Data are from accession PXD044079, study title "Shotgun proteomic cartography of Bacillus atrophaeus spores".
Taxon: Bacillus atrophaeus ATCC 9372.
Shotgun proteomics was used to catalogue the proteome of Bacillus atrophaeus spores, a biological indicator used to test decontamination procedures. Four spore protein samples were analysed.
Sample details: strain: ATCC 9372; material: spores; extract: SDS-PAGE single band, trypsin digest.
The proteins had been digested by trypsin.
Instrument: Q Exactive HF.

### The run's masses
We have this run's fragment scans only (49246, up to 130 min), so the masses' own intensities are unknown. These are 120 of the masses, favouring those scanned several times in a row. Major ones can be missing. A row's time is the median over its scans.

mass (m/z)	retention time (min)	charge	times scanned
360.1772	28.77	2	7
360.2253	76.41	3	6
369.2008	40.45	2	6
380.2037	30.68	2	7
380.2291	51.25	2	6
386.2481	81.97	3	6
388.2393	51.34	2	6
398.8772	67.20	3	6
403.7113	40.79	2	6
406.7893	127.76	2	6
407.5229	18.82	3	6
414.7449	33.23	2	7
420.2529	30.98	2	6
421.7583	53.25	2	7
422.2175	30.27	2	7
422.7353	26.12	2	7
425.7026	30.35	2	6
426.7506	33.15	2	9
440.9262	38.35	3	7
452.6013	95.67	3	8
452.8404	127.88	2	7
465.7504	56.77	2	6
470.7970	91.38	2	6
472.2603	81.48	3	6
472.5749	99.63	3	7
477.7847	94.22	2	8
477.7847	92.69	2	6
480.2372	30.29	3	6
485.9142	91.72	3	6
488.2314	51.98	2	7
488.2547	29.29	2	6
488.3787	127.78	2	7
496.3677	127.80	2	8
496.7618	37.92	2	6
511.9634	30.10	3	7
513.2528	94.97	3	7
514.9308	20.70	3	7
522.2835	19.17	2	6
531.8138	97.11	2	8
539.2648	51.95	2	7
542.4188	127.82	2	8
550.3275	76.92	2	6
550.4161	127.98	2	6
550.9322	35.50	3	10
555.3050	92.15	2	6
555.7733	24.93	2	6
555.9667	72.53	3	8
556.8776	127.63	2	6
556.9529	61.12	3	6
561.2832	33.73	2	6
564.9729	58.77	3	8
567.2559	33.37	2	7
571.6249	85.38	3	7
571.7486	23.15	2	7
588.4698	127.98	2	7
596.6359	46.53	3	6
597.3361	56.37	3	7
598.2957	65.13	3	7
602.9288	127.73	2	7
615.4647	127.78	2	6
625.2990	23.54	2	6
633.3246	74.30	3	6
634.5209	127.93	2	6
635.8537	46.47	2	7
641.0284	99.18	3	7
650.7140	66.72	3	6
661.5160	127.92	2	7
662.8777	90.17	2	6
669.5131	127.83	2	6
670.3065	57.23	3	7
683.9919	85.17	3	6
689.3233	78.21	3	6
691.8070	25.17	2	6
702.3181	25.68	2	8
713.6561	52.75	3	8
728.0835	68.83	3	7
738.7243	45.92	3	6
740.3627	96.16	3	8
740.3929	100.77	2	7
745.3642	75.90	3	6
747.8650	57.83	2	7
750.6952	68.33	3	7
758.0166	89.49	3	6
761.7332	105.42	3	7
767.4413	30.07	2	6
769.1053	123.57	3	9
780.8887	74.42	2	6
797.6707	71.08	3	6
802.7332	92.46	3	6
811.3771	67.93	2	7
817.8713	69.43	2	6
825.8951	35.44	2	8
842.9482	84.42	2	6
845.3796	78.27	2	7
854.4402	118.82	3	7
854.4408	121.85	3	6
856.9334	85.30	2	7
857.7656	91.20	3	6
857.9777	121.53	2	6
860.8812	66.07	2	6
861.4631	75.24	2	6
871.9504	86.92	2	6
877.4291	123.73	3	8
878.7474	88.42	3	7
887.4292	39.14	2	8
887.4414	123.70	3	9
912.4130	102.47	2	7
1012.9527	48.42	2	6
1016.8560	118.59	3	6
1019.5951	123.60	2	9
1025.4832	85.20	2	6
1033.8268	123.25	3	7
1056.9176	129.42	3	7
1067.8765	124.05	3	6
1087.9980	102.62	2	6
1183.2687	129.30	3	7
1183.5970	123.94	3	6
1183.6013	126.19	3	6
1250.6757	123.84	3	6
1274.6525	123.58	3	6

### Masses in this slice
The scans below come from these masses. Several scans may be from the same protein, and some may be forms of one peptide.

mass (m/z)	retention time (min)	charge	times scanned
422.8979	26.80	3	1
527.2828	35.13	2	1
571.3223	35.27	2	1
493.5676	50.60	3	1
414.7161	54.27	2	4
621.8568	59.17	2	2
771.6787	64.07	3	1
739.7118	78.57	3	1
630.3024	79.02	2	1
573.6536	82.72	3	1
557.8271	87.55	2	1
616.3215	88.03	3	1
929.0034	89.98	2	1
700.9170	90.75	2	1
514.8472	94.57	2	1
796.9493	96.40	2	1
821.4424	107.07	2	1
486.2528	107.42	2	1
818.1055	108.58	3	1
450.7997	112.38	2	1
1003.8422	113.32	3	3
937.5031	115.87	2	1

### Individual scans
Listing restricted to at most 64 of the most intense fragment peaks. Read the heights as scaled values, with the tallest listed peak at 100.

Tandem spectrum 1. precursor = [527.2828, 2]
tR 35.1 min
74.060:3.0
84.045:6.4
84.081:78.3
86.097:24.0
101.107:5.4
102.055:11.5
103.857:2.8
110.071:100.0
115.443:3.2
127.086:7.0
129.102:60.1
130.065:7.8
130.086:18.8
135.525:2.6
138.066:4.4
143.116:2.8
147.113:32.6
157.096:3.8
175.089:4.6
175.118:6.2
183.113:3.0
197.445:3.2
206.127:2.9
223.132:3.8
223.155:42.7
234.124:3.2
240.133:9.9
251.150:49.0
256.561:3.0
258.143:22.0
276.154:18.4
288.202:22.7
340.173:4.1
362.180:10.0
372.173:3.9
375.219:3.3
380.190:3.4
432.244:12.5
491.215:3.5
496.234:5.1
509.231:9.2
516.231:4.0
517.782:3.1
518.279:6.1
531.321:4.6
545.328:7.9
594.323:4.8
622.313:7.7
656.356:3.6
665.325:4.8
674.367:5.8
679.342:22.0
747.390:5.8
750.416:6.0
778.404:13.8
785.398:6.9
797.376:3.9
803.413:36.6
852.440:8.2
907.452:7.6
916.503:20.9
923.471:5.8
Assignments: 147.113 = y_1+, 276.154 = y_2+, 375.219 = y_3+, 432.244 = y_4+, 545.328 = y_5+, 674.367 = y_6+, 803.413 = y_7+, 916.503 = y_8+, 251.150 = b_2+, 380.190 = b_3+, 509.231 = b_4+, 622.313 = b_5+, 679.342 = b_6+, 340.173 = b_6++, 778.404 = b_7+, 907.452 = b_8+, 129.102 = y_1-H2O+, 130.086 = y_1-NH3+, 258.143 = y_2-H2O+, 656.356 = y_6-H2O+, 785.398 = y_7-H2O+, 362.180 = b_3-H2O+, 223.155 = a_2+, 594.323 = a_5+, 750.416 = a_7+, 518.279 = p-H2O++, 157.096 = GV internal, 372.173 = LEE internal, 84.045 = imm(E-H2O), 84.081 = imm(K-NH3), 86.097 = imm(L/I), 101.107 = imm(K), 102.055 = imm(E), 110.071 = imm(H)
Top candidate: HLEEIGVEK
Estimated probability: 99%
From: Sporulation protein (BATR1942_10985, A0ABM5LZ49)

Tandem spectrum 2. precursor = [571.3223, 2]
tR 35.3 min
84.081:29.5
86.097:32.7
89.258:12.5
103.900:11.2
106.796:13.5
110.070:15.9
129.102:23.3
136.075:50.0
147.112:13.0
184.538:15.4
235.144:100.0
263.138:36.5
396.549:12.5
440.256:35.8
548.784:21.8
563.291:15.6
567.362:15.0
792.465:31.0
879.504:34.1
Assignments: 147.112 = y_1+, 567.362 = y_5+, 792.465 = y_7+, 879.504 = y_8+, 440.256 = y_8++, 263.138 = b_2+, 129.102 = y_1-H2O+, 235.144 = a_2+, 84.081 = imm(K-NH3), 86.097 = imm(L/I), 110.070 = imm(H), 136.075 = imm(Y)
Top candidate: YVSPQHIVAK
Estimated probability: 90%
From: Sporulation protein (BATR1942_10985, A0ABM5LZ49)

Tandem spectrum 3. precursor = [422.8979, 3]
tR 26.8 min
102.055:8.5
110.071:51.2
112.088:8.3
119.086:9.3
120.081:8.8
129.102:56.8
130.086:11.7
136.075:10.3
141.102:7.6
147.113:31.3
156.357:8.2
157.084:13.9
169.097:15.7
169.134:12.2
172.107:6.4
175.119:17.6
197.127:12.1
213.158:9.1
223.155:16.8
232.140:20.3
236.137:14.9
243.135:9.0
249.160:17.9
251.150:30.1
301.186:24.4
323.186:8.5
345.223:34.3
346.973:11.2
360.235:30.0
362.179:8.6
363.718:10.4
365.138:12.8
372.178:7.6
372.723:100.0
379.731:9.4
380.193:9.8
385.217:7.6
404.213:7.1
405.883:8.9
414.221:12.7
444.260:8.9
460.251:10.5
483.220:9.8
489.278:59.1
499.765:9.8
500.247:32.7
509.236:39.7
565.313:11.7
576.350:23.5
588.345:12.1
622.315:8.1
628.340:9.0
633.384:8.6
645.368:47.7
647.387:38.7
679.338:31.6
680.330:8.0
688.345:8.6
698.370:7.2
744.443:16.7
Compared with scan 1, the neutral mass is about 213.12 Da heavier. Shared peaks include scan 1's b_2+, b_3+, b_4+, b_5+ and b_6+. Shifted by that mass: that scan's y_1+ to 360.235 (y_3+ here), y_2+ to 489.278 (y_4+ here), y_3+ to 588.345 (y_5+ here), y_4+ to 645.368 (y_6+ here).
Assignments: 175.119 = y_1+, 232.140 = y_2+, 360.235 = y_3+, 489.278 = y_4+, 588.345 = y_5+, 645.368 = y_6+, 323.186 = y_6++, 379.731 = y_7++, 565.313 = y_10++, 251.150 = b_2+, 380.193 = b_3+, 509.236 = b_4+, 622.315 = b_5+, 679.338 = b_6+, 172.107 = y_3-NH3++, 236.137 = y_4-H2O++, 628.340 = y_6-NH3+, 499.765 = y_9-H2O++, 362.179 = b_3-H2O+, 223.155 = a_2+, 243.135 = LE internal, 372.178 = LEE internal, 102.055 = imm(E), 110.071 = imm(H), 112.088 = imm(R-NH3)
Top candidate: HLEEIGVEKGR
Estimated probability: 99%
From: Sporulation protein (BATR1942_10985, A0ABM5LZ49)
Likely interfering peptide: VPAFKPGK (2+, m/z 422.26): 147.113 = y_1+, 197.127 = b_2+, 301.186 = y_3+, 576.350 = y_5+, 647.387 = y_6+, 744.443 = y_7+

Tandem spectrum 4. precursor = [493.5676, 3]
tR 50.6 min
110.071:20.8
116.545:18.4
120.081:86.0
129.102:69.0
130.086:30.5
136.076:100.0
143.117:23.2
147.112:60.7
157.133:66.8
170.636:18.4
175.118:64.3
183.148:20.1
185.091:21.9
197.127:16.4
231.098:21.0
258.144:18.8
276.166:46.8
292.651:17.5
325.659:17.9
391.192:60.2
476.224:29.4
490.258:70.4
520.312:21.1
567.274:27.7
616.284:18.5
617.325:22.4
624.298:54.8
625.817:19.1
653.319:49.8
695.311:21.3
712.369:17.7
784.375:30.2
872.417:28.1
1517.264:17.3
Assignments: 175.118 = y_1+, 391.192 = y_3+, 490.258 = y_4+, 653.319 = y_5+, 784.375 = y_6+, 567.274 = b_5+, 110.071 = imm(H), 136.076 = imm(Y)
Top candidate: LC(cam)HGVQMYVTDR
Estimated probability: 99%
From: DUF1343 domain-containing protein (BATR1942_19465, A0ABM5M3P3)

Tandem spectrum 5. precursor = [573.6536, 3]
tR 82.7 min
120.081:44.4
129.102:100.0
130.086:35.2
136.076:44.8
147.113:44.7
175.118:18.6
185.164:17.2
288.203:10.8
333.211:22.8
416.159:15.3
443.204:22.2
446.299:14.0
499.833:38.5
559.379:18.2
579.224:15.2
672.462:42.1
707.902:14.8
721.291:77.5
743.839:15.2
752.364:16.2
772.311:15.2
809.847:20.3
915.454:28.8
Assignments: 147.113 = y_1+, 333.211 = y_3+, 446.299 = y_4+, 559.379 = y_5+, 672.462 = y_6+, 499.833 = y_9++, 443.204 = b_4+, 721.291 = b_6+, 129.102 = y_1-H2O+, 130.086 = y_1-NH3+, 136.076 = imm(Y)
Top candidate: AAYHYDPTKLIISVK
Estimated probability: 99%
From: Arginine decarboxylase (BATR1942_05090, A0ABM5LW50)

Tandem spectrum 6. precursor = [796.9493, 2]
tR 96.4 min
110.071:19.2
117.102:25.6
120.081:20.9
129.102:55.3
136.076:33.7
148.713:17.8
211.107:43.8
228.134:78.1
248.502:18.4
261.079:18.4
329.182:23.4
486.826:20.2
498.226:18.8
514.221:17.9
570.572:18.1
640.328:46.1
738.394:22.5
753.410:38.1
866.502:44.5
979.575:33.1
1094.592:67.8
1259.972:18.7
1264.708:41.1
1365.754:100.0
Assignments: 640.328 = y_5+, 753.410 = y_6+, 866.502 = y_7+, 979.575 = y_8+, 1094.592 = y_9+, 1264.708 = y_11+, 1365.754 = y_12+, 228.134 = b_2+, 329.182 = b_3+, 129.102 = y_1-H2O+, 738.394 = y_13-H2O++, 211.107 = b_2-NH3+, 136.076 = imm(Y)
Top candidate: VQTGIDILLSDYKK
Estimated probability: 99%
From: DUF1343 domain-containing protein (BATR1942_19465, A0ABM5M3P3)

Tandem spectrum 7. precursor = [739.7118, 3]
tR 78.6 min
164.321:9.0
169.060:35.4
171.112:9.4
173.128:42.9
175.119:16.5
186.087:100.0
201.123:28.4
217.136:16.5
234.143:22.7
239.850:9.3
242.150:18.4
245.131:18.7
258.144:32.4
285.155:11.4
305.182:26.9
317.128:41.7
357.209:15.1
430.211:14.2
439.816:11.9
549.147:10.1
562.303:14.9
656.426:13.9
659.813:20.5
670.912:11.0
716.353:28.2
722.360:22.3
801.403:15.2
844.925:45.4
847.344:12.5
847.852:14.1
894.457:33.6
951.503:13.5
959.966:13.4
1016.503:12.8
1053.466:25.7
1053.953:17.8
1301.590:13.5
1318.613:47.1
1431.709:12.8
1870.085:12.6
Assignments: 234.143 = y_2+, 305.182 = y_3+, 1318.613 = y_12+, 659.813 = y_12++, 1431.709 = y_13+, 716.353 = y_13++, 801.403 = y_15++, 844.925 = y_16++, 894.457 = y_17++, 186.087 = b_2+, 317.128 = b_3+, 430.211 = b_4+, 1301.590 = y_12-NH3+, 169.060 = b_2-NH3+, 171.112 = GL internal, 217.136 = ML-CO internal, 245.131 = ML internal, 258.144 = SGL internal, 285.155 = IGN internal, 357.209 = LVSG internal
Top candidate: GQMLVSGLIGNEDNEQKVASK
Estimated probability: 90%
From: Sporulation protein (BATR1942_10985, A0ABM5LZ49)

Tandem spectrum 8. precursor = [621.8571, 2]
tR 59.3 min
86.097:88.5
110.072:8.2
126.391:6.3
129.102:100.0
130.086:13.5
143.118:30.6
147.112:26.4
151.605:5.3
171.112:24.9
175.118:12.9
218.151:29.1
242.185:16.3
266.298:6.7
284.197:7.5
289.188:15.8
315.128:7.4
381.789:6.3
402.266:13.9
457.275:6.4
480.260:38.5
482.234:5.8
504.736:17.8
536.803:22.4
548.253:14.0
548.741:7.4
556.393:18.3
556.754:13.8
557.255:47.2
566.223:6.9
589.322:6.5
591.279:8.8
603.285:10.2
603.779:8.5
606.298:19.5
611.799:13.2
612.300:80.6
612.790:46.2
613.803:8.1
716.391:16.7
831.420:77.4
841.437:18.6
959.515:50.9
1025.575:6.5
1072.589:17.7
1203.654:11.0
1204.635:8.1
Assignments: 147.112 = y_1+, 218.151 = y_2+, 289.188 = y_3+, 402.266 = y_4+, 716.391 = y_7+, 831.420 = y_8+, 959.515 = y_9+, 480.260 = y_9++, 1072.589 = y_10+, 536.803 = y_10++, 171.112 = b_2+, 284.197 = b_3+, 841.437 = b_8+, 1025.575 = b_10+, 129.102 = y_1-H2O+, 130.086 = y_1-NH3+, 143.118 = a_2+, 242.185 = IK internal, 315.128 = DAQ internal, 86.097 = imm(L/I)
Top candidate: GIIKDAQDLAAK
Estimated probability: 99%
From: Arginine decarboxylase (BATR1942_05090, A0ABM5LW50)

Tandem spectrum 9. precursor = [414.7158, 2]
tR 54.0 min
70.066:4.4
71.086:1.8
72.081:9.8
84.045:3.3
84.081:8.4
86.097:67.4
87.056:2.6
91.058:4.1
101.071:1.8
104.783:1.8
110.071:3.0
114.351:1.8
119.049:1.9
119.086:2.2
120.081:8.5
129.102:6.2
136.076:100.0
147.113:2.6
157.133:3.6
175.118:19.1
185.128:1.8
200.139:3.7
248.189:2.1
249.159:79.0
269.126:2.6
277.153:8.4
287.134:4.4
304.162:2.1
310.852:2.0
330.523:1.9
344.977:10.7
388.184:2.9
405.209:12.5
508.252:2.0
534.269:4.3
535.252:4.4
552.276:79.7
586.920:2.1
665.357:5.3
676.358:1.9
Assignments: 147.113 = y_1+, 665.357 = y_6+, 535.252 = b_5+, 129.102 = y_1-H2O+, 277.153 = y_2-NH3+, 84.045 = imm(E-H2O), 84.081 = imm(K-NH3), 120.081 = imm(F), 136.076 = imm(Y)
Top candidate: YGGEKFK
Estimated probability: 35%
From: DNA primase (dnaG, A0ABM5LZ76), if the peptide is right

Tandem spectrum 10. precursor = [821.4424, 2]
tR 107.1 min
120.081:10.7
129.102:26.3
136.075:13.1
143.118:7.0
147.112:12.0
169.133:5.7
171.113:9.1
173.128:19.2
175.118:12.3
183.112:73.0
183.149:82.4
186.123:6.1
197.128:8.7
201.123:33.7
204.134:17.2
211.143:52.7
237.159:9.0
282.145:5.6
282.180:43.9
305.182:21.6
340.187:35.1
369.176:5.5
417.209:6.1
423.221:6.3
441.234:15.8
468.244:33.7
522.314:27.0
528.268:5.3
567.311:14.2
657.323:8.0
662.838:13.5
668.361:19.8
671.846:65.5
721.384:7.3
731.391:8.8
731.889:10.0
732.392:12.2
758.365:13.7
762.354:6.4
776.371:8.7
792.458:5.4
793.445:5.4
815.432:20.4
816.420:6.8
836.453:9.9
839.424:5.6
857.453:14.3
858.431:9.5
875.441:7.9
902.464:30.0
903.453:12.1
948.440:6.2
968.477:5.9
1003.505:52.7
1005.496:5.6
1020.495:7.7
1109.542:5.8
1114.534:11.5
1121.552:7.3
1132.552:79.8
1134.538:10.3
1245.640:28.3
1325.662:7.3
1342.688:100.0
Assignments: 147.112 = y_1+, 204.134 = y_2+, 305.182 = y_3+, 468.244 = y_4+, 567.311 = y_5+, 668.361 = y_6+, 815.432 = y_7+, 902.464 = y_8+, 1003.505 = y_9+, 1132.552 = y_10+, 1245.640 = y_11+, 1342.688 = y_12+, 671.846 = y_12++, 721.384 = y_13++, 201.123 = b_2+, 129.102 = y_1-H2O+, 186.123 = y_2-H2O+, 1114.534 = y_10-H2O+, 1325.662 = y_12-NH3+, 662.838 = y_12-H2O++, 183.112 = b_2-H2O+, 282.180 = b_3-H2O+, 173.128 = a_2+, 169.133 = VP-CO internal, 183.149 = PL-CO internal, 197.128 = VP internal, 211.143 = PL internal, 340.187 = PLE internal, 441.234 = PLET internal, 528.268 = PLETS internal, 120.081 = imm(F), 136.075 = imm(Y)
Top candidate: VTVPLETSFTVYTGK
Estimated probability: 99%
From: Sporulation protein (BATR1942_10985, A0ABM5LZ49)

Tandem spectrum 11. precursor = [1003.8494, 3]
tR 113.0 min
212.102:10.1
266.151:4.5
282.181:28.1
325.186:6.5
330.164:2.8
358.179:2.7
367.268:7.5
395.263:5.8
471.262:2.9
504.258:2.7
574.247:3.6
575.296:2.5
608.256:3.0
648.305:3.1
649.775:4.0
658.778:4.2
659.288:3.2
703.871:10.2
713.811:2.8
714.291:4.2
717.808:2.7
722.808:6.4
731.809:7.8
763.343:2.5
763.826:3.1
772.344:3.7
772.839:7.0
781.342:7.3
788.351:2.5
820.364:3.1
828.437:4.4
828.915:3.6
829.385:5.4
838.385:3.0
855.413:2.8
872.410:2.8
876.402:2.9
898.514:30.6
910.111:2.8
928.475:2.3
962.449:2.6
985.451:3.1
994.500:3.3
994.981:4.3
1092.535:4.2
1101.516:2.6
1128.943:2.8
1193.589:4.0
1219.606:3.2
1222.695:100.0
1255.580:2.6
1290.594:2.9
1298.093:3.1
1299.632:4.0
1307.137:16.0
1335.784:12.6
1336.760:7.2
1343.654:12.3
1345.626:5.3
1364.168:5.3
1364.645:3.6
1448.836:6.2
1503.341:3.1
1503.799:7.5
Assignments: 504.258 = y_4+, 575.296 = y_5+, 898.514 = y_8+, 1222.695 = y_11+, 1335.784 = y_12+, 574.247 = b_6+, 731.809 = b_13++, 781.342 = b_14++, 608.256 = b_11-NH3++, 658.778 = b_12-NH3++, 722.808 = b_13-H2O++, 772.344 = b_14-H2O++, 772.839 = b_14-NH3++, 829.385 = b_15-NH3++, 212.102 = PN internal, 325.186 = LPN internal, 330.164 = TEV internal, 395.263 = PLLA internal
Top candidate: QASASEC(cam)KQNQTEVLLPNIPLLAMTPR
Estimated probability: 90%
From: Arginine decarboxylase (BATR1942_05090, A0ABM5LW50)

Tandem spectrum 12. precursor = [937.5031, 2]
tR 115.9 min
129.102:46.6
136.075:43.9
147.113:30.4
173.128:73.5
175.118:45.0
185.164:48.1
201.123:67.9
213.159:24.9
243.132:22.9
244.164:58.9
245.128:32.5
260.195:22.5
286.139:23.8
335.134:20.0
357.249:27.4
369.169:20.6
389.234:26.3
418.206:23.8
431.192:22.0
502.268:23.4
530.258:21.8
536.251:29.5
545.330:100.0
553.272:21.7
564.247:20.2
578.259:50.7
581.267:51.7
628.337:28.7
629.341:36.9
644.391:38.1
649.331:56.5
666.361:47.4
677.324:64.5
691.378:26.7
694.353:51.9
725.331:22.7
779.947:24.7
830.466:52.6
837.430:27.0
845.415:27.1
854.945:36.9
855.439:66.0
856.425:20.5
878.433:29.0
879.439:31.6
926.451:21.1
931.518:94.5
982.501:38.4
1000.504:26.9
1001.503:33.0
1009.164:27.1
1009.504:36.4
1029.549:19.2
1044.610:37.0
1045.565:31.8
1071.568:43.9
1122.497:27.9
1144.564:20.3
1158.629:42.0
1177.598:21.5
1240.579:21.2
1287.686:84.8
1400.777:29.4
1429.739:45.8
Assignments: 147.113 = y_1+, 260.195 = y_2+, 389.234 = y_3+, 545.330 = y_5+, 644.391 = y_6+, 830.466 = y_7+, 931.518 = y_8+, 1044.610 = y_9+, 1158.629 = y_10+, 1287.686 = y_11+, 1400.777 = y_12+, 837.430 = y_15++, 201.123 = b_2+, 129.102 = y_1-H2O+, 926.451 = b_9-NH3+, 173.128 = a_2+, 286.139 = N(deam)GI internal
Top candidate: SLTN(deam)GIENITWVGVELK
Estimated probability: 90%
From: Sporulation protein (BATR1942_10985, A0ABM5LZ49)

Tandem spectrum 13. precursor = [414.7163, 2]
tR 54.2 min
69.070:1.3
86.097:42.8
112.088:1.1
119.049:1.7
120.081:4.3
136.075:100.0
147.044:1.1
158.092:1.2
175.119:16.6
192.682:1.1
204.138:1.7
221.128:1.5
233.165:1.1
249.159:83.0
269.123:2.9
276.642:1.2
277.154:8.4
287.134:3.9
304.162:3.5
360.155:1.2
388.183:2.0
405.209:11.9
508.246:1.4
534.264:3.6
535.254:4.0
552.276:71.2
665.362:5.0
Assignments: 665.362 = y_6+, 535.254 = b_5+, 277.154 = y_2-NH3+, 120.081 = imm(F), 136.075 = imm(Y)
Top candidate: YGGEKFK
Estimated probability: 35%
From: DNA primase (dnaG, A0ABM5LZ76), if the peptide is right

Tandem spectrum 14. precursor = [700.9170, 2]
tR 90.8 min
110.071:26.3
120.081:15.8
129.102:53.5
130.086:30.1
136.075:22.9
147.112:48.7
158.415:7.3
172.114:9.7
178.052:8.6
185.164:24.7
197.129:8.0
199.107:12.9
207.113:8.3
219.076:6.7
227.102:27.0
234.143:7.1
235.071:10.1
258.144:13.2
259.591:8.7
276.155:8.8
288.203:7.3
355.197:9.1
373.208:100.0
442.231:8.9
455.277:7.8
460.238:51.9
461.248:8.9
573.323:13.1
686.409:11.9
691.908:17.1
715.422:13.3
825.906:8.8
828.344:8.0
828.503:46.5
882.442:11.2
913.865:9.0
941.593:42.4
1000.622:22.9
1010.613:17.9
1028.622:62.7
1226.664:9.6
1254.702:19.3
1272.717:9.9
Assignments: 147.112 = y_1+, 276.155 = y_2+, 373.208 = y_3+, 460.238 = y_4+, 573.323 = y_5+, 686.409 = y_6+, 455.277 = b_4+, 715.422 = b_6+, 828.503 = b_7+, 941.593 = b_8+, 1028.622 = b_9+, 1254.702 = b_11+, 129.102 = y_1-H2O+, 130.086 = y_1-NH3+, 258.144 = y_2-H2O+, 355.197 = y_3-H2O+, 442.231 = y_4-H2O+, 1010.613 = b_9-H2O+, 1000.622 = a_9+, 691.908 = p-H2O++, 199.107 = PE-CO internal, 227.102 = PE internal, 120.081 = imm(F)
Top candidate: GRLQFLILSPEK
Estimated probability: 99%
From: Sporulation protein (BATR1942_10985, A0ABM5LZ49)

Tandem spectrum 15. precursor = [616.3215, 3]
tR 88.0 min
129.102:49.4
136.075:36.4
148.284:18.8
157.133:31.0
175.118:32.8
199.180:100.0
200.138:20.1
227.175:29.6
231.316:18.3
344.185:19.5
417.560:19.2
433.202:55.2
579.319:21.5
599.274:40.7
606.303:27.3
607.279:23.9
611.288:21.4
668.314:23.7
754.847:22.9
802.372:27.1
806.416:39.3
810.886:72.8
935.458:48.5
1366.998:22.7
Assignments: 175.118 = y_1+, 606.303 = y_5+, 806.416 = y_7+, 935.458 = y_8+, 810.886 = y_14++, 227.175 = b_2+, 802.372 = y_14-NH3++, 199.180 = a_2+
Top candidate: IILSSFNHESLALC(cam)SR
Estimated probability: 90%
From: Glycerophosphoryl diester phosphodiesterase (BATR1942_10395, A0ABM5LYK2)

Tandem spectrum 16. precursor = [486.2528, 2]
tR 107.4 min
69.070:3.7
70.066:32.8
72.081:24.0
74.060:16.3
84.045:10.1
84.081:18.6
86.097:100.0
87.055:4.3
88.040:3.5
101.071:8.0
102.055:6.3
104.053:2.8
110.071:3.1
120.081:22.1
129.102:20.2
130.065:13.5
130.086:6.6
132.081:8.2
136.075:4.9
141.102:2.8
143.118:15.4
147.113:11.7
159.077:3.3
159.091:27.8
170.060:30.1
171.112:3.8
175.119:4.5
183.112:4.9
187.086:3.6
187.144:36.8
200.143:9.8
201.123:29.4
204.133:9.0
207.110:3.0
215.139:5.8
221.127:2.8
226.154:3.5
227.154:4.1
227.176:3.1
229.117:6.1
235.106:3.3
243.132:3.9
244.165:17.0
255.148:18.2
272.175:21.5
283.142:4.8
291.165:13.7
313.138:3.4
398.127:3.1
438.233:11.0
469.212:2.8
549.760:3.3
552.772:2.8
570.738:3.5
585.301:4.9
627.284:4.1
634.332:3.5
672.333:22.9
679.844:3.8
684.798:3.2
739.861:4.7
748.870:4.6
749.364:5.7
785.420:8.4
Assignments: 147.113 = y_1+, 204.133 = y_2+, 291.165 = y_3+, 438.233 = y_4+, 585.301 = y_5+, 672.333 = y_6+, 785.420 = y_7+, 129.102 = y_1-H2O+, 130.086 = y_1-NH3+, 272.175 = a_2+, 84.081 = imm(K-NH3), 86.097 = imm(L/I), 120.081 = imm(F), 159.091 = imm(W)
Top candidate: WLSFFSGK
Estimated probability: 99%
From: Sporulation protein (BATR1942_10985, A0ABM5LZ49)

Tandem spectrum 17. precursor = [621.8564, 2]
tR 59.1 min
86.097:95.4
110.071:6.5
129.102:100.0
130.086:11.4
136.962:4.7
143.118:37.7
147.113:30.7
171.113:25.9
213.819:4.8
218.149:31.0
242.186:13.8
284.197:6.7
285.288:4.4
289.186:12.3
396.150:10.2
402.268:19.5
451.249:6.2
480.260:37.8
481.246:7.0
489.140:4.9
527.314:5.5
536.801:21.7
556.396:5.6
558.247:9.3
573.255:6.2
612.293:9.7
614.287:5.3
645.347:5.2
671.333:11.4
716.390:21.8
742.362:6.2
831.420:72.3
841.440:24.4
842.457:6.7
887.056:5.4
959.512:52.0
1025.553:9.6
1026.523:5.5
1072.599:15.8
The same precursor as scan 8 and at about the same time. Shared peaks include that scan's y_3+, y_4+, y_7+, y_8+, y_9+, y_9++, y_10+ and y_10++.
Assignments: 147.113 = y_1+, 218.149 = y_2+, 289.186 = y_3+, 402.268 = y_4+, 645.347 = y_6+, 716.390 = y_7+, 831.420 = y_8+, 959.512 = y_9+, 480.260 = y_9++, 1072.599 = y_10+, 536.801 = y_10++, 171.113 = b_2+, 284.197 = b_3+, 527.314 = b_5+, 841.440 = b_8+, 1025.553 = b_10+, 129.102 = y_1-H2O+, 130.086 = y_1-NH3+, 143.118 = a_2+, 242.186 = IK internal, 86.097 = imm(L/I)
Top candidate: GIIKDAQDLAAK
Estimated probability: 99%
From: Arginine decarboxylase (BATR1942_05090, A0ABM5LW50)

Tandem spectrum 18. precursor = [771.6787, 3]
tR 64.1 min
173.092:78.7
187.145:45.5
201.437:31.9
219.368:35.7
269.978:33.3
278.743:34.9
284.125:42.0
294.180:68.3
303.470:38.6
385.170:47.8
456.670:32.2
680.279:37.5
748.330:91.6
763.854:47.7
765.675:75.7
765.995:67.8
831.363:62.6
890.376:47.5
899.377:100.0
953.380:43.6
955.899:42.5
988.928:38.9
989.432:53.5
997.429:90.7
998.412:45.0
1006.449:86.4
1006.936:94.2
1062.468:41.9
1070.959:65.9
Assignments: nothing assigned
Top candidate: unidentified

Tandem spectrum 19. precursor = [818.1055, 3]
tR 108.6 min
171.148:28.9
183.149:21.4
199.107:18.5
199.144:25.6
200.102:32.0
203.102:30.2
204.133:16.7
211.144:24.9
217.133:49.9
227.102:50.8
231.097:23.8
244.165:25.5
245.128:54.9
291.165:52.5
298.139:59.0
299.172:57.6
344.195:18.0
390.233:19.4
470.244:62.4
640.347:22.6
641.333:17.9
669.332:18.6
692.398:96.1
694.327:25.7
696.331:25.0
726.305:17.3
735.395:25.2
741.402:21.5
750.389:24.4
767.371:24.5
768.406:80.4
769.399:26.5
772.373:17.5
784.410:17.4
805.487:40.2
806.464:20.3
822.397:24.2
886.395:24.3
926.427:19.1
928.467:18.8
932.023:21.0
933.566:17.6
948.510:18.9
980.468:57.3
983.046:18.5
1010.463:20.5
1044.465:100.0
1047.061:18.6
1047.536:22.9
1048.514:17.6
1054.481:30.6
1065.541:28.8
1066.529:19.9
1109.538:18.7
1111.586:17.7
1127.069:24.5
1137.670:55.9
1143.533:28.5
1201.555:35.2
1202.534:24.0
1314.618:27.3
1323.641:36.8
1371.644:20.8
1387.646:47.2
Assignments: 692.398 = y_6+, 805.487 = y_7+, 933.566 = y_8+, 1137.670 = y_10+, 932.023 = y_16++, 1047.061 = y_18++, 231.097 = b_2+, 726.305 = b_6+, 926.427 = b_8+, 1054.481 = b_9+, 1201.555 = b_10+, 1314.618 = b_11+, 1371.644 = b_12+, 203.102 = a_2+
Top candidate: TEQETHSLQFLGFKLPVSYVK picked at isotope +1
Estimated probability: 99%
From: Sporulation protein (BATR1942_10985, A0ABM5LZ49)

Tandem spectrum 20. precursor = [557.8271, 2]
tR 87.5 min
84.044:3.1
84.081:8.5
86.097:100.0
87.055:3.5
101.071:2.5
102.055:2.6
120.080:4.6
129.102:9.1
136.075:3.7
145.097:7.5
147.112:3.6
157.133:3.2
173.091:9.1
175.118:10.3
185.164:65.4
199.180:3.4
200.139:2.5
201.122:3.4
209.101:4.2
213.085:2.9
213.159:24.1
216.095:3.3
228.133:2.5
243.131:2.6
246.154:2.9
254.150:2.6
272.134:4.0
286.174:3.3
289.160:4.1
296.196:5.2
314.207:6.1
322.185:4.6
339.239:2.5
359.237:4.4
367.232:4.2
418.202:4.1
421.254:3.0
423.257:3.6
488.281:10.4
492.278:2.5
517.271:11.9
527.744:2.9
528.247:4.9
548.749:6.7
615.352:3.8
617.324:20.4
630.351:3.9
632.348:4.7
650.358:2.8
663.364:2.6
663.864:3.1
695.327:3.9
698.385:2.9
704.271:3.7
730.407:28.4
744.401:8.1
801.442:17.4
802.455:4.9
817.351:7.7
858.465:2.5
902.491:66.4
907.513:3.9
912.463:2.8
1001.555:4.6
Assignments: 175.118 = y_1+, 246.154 = y_2+, 359.237 = y_3+, 488.281 = y_4+, 617.324 = y_5+, 730.407 = y_6+, 801.442 = y_7+, 902.491 = y_8+, 1001.555 = y_9+, 213.159 = b_2+, 314.207 = b_3+, 492.278 = y_9-H2O++, 296.196 = b_3-H2O+, 367.232 = b_4-H2O+, 185.164 = a_2+, 145.097 = TA-CO internal, 173.091 = TA internal, 201.122 = VT internal, 243.131 = LE internal, 286.174 = TAL internal, 84.044 = imm(E-H2O), 86.097 = imm(L/I), 102.055 = imm(E)
Top candidate: LVTALEEIAR
Estimated probability: 99%
From: Arginine decarboxylase (BATR1942_05090, A0ABM5LW50)
Likely interfering peptide: KEDSDELINIVENR (3+, m/z 558.62): 289.160 = y_2+, 418.202 = y_3+, 517.271 = y_4+, 630.351 = y_5+, 704.271 = b_6+, 744.401 = y_6+, 817.351 = b_7+

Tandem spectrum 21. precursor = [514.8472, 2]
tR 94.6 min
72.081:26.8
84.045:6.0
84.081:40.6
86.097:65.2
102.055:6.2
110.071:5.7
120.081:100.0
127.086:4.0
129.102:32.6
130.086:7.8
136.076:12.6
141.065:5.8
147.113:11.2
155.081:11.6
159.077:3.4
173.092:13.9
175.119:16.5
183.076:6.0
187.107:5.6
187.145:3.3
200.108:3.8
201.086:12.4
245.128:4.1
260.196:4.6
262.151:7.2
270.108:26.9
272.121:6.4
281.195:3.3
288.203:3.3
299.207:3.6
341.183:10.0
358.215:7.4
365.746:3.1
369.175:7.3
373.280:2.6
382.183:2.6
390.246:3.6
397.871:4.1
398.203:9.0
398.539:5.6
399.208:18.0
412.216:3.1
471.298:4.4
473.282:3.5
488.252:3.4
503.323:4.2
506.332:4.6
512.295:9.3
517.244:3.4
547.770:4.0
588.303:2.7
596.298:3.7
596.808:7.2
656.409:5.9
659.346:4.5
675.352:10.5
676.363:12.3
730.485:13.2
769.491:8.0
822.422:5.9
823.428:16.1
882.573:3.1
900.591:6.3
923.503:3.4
Assignments: 147.113 = y_1+, 260.196 = y_2+, 373.280 = y_3+, 730.485 = y_6+, 365.746 = y_6++, 900.591 = y_8+, 299.207 = b_3+, 656.409 = b_6+, 769.491 = b_7+, 882.573 = b_8+, 129.102 = y_1-H2O+, 130.086 = y_1-NH3+, 281.195 = b_3-H2O+, 506.332 = p-NH3++, 471.298 = LPFL internal, 84.081 = imm(K-NH3), 86.097 = imm(L/I), 120.081 = imm(F)
Top candidate: KGLPFLLLK
Estimated probability: 99%
From: Sporulation protein (BATR1942_10985, A0ABM5LZ49)
Likely interfering peptide: EAFPGDVFYLHSR (3+, m/z 513.25): 175.119 = y_1+, 201.086 = b_2+, 262.151 = y_2+, 399.208 = y_3+, 512.295 = y_4+, 675.352 = y_5+, 822.422 = y_6+

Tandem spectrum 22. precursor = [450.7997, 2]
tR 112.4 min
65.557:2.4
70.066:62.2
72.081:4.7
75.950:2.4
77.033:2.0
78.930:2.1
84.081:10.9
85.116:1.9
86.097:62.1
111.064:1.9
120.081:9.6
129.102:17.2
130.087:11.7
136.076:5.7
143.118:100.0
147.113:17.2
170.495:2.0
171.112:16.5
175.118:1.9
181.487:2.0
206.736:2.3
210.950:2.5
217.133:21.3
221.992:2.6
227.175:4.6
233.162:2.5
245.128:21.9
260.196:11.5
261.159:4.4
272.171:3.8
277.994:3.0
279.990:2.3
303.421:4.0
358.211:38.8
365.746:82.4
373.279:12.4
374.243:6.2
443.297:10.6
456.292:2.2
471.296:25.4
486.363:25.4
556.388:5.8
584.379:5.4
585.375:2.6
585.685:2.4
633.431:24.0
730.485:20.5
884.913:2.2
Relative to scan 21, this peptide measures about 128.10 Da lighter. Shared peaks include that scan's y_1+, y_2+, y_3+, y_6+ and y_6++. Moved by the same mass: scan 21's b_3+ to 171.112 (b_2+ here).
Assignments: 147.113 = y_1+, 260.196 = y_2+, 373.279 = y_3+, 486.363 = y_4+, 633.431 = y_5+, 730.485 = y_6+, 365.746 = y_6++, 171.112 = b_2+, 129.102 = y_1-H2O+, 130.087 = y_1-NH3+, 143.118 = a_2+, 217.133 = PF-CO internal, 227.175 = LL internal, 233.162 = FL-CO internal, 245.128 = PF internal, 261.159 = FL internal, 358.211 = LPF internal, 374.243 = FLL internal, 471.296 = LPFL internal, 584.379 = PFLLL internal, 70.066 = imm(P), 84.081 = imm(K-NH3), 86.097 = imm(L/I), 120.081 = imm(F)
Top candidate: GLPFLLLK
Estimated probability: 99%
From: Sporulation protein (BATR1942_10985, A0ABM5LZ49)

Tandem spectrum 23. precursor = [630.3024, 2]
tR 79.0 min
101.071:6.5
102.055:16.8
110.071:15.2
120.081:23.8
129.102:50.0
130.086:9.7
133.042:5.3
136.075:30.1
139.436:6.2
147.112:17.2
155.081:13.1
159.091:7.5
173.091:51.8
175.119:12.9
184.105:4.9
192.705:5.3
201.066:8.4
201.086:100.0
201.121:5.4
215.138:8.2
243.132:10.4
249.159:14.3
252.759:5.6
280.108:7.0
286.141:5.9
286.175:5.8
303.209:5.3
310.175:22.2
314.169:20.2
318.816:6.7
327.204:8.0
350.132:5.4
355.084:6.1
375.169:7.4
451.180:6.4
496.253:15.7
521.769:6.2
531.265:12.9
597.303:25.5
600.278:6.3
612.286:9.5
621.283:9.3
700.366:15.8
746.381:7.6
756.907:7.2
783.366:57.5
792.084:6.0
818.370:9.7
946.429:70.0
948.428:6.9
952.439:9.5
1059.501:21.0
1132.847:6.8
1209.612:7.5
Assignments: 147.112 = y_1+, 310.175 = y_2+, 496.253 = y_3+, 597.303 = y_4+, 783.366 = y_6+, 946.429 = y_7+, 201.086 = b_2+, 314.169 = b_3+, 129.102 = y_1-H2O+, 130.086 = y_1-NH3+, 173.091 = a_2+, 286.175 = a_3+, 215.138 = EI-CO internal, 243.132 = EI internal, 350.132 = YGE internal, 451.180 = YGET internal, 102.055 = imm(E), 136.075 = imm(Y), 159.091 = imm(W)
Top candidate: AEIYGETWYK
Estimated probability: 99%
From: Sporulation protein (BATR1942_10985, A0ABM5LZ49)

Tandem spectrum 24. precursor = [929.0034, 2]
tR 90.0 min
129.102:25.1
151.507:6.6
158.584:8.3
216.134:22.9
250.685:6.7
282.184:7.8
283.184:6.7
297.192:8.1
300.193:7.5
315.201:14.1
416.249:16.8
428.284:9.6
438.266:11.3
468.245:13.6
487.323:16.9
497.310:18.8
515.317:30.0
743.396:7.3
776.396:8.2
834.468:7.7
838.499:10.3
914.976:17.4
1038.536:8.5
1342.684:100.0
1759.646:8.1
Against scan 10, the neutral mass is about 215.12 Da heavier. The peaks in common include that scan's y_4+ and y_12+. Shifted by that mass: that scan's b_2+ to 416.249 (b_4+ here).
Assignments: 468.245 = y_4+, 1342.684 = y_12+, 216.134 = b_2+, 315.201 = b_3+, 416.249 = b_4+, 515.317 = b_5+, 129.102 = y_1-H2O+, 297.192 = b_3-H2O+, 497.310 = b_5-H2O+, 487.323 = a_5+, 300.193 = VTV internal, 428.284 = KVTV internal
Top candidate: SKVTVPLETSFTVYTGK
Estimated probability: 90%
From: Sporulation protein (BATR1942_10985, A0ABM5LZ49)

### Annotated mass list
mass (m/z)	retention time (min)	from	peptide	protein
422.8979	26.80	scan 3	HLEEIGVEKGR	Sporulation protein (A0ABM5LZ49)
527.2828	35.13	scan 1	HLEEIGVEK	Sporulation protein (A0ABM5LZ49)
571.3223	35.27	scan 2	YVSPQHIVAK	Sporulation protein (A0ABM5LZ49)
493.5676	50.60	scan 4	LC(cam)HGVQMYVTDR	DUF1343 domain-containing protein (A0ABM5M3P3)
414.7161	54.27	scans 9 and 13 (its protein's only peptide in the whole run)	YGGEKFK (only a guess)	dnaG, if the peptide is right (rests on one peptide)
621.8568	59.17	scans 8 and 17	GIIKDAQDLAAK	Arginine decarboxylase (A0ABM5LW50)
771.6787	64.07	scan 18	unlabelled	-
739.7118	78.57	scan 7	GQMLVSGLIGNEDNEQKVASK	Sporulation protein (A0ABM5LZ49)
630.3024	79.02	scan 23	AEIYGETWYK	Sporulation protein (A0ABM5LZ49)
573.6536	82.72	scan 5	AAYHYDPTKLIISVK	Arginine decarboxylase (A0ABM5LW50)
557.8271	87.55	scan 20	LVTALEEIAR	Arginine decarboxylase (A0ABM5LW50)
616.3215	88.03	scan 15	IILSSFNHESLALC(cam)SR	Glycerophosphoryl diester phosphodiesterase (A0ABM5LYK2)
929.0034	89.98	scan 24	SKVTVPLETSFTVYTGK	Sporulation protein (A0ABM5LZ49)
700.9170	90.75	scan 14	GRLQFLILSPEK	Sporulation protein (A0ABM5LZ49)
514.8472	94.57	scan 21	KGLPFLLLK	Sporulation protein (A0ABM5LZ49)
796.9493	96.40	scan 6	VQTGIDILLSDYKK	DUF1343 domain-containing protein (A0ABM5M3P3)
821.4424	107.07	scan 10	VTVPLETSFTVYTGK	Sporulation protein (A0ABM5LZ49)
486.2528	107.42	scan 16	WLSFFSGK	Sporulation protein (A0ABM5LZ49)
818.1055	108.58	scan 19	TEQETHSLQFLGFKLPVSYVK picked at isotope +1	Sporulation protein (A0ABM5LZ49)
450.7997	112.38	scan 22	GLPFLLLK	Sporulation protein (A0ABM5LZ49)
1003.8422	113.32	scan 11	QASASEC(cam)KQNQTEVLLPNIPLLAMTPR	Arginine decarboxylase (A0ABM5LW50)
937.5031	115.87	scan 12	SLTN(deam)GIENITWVGVELK	Sporulation protein (A0ABM5LZ49)

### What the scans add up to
- Scans 1, 2, 3, 7, 10, 12, 14, 16, 19, 21, 22, 23 and 24: 13 peptides of Sporulation protein (BATR1942_10985, A0ABM5LZ49). These scans cover residues 5-12, 75-83, 127-147, 151-167, 186-195, 221-268 and 299-319 of its 396 residues.
- Scans 4 and 6: 2 peptides of DUF1343 domain-containing protein (BATR1942_19465, A0ABM5M3P3). These scans cover residues 37-50 and 328-339 of its 414 residues.
- Scans 5, 8, 11, 17 and 20: 4 peptides of Arginine decarboxylase (BATR1942_05090, A0ABM5LW50). These scans cover residues 65-76, 316-330 and 375-411 of its 490 residues.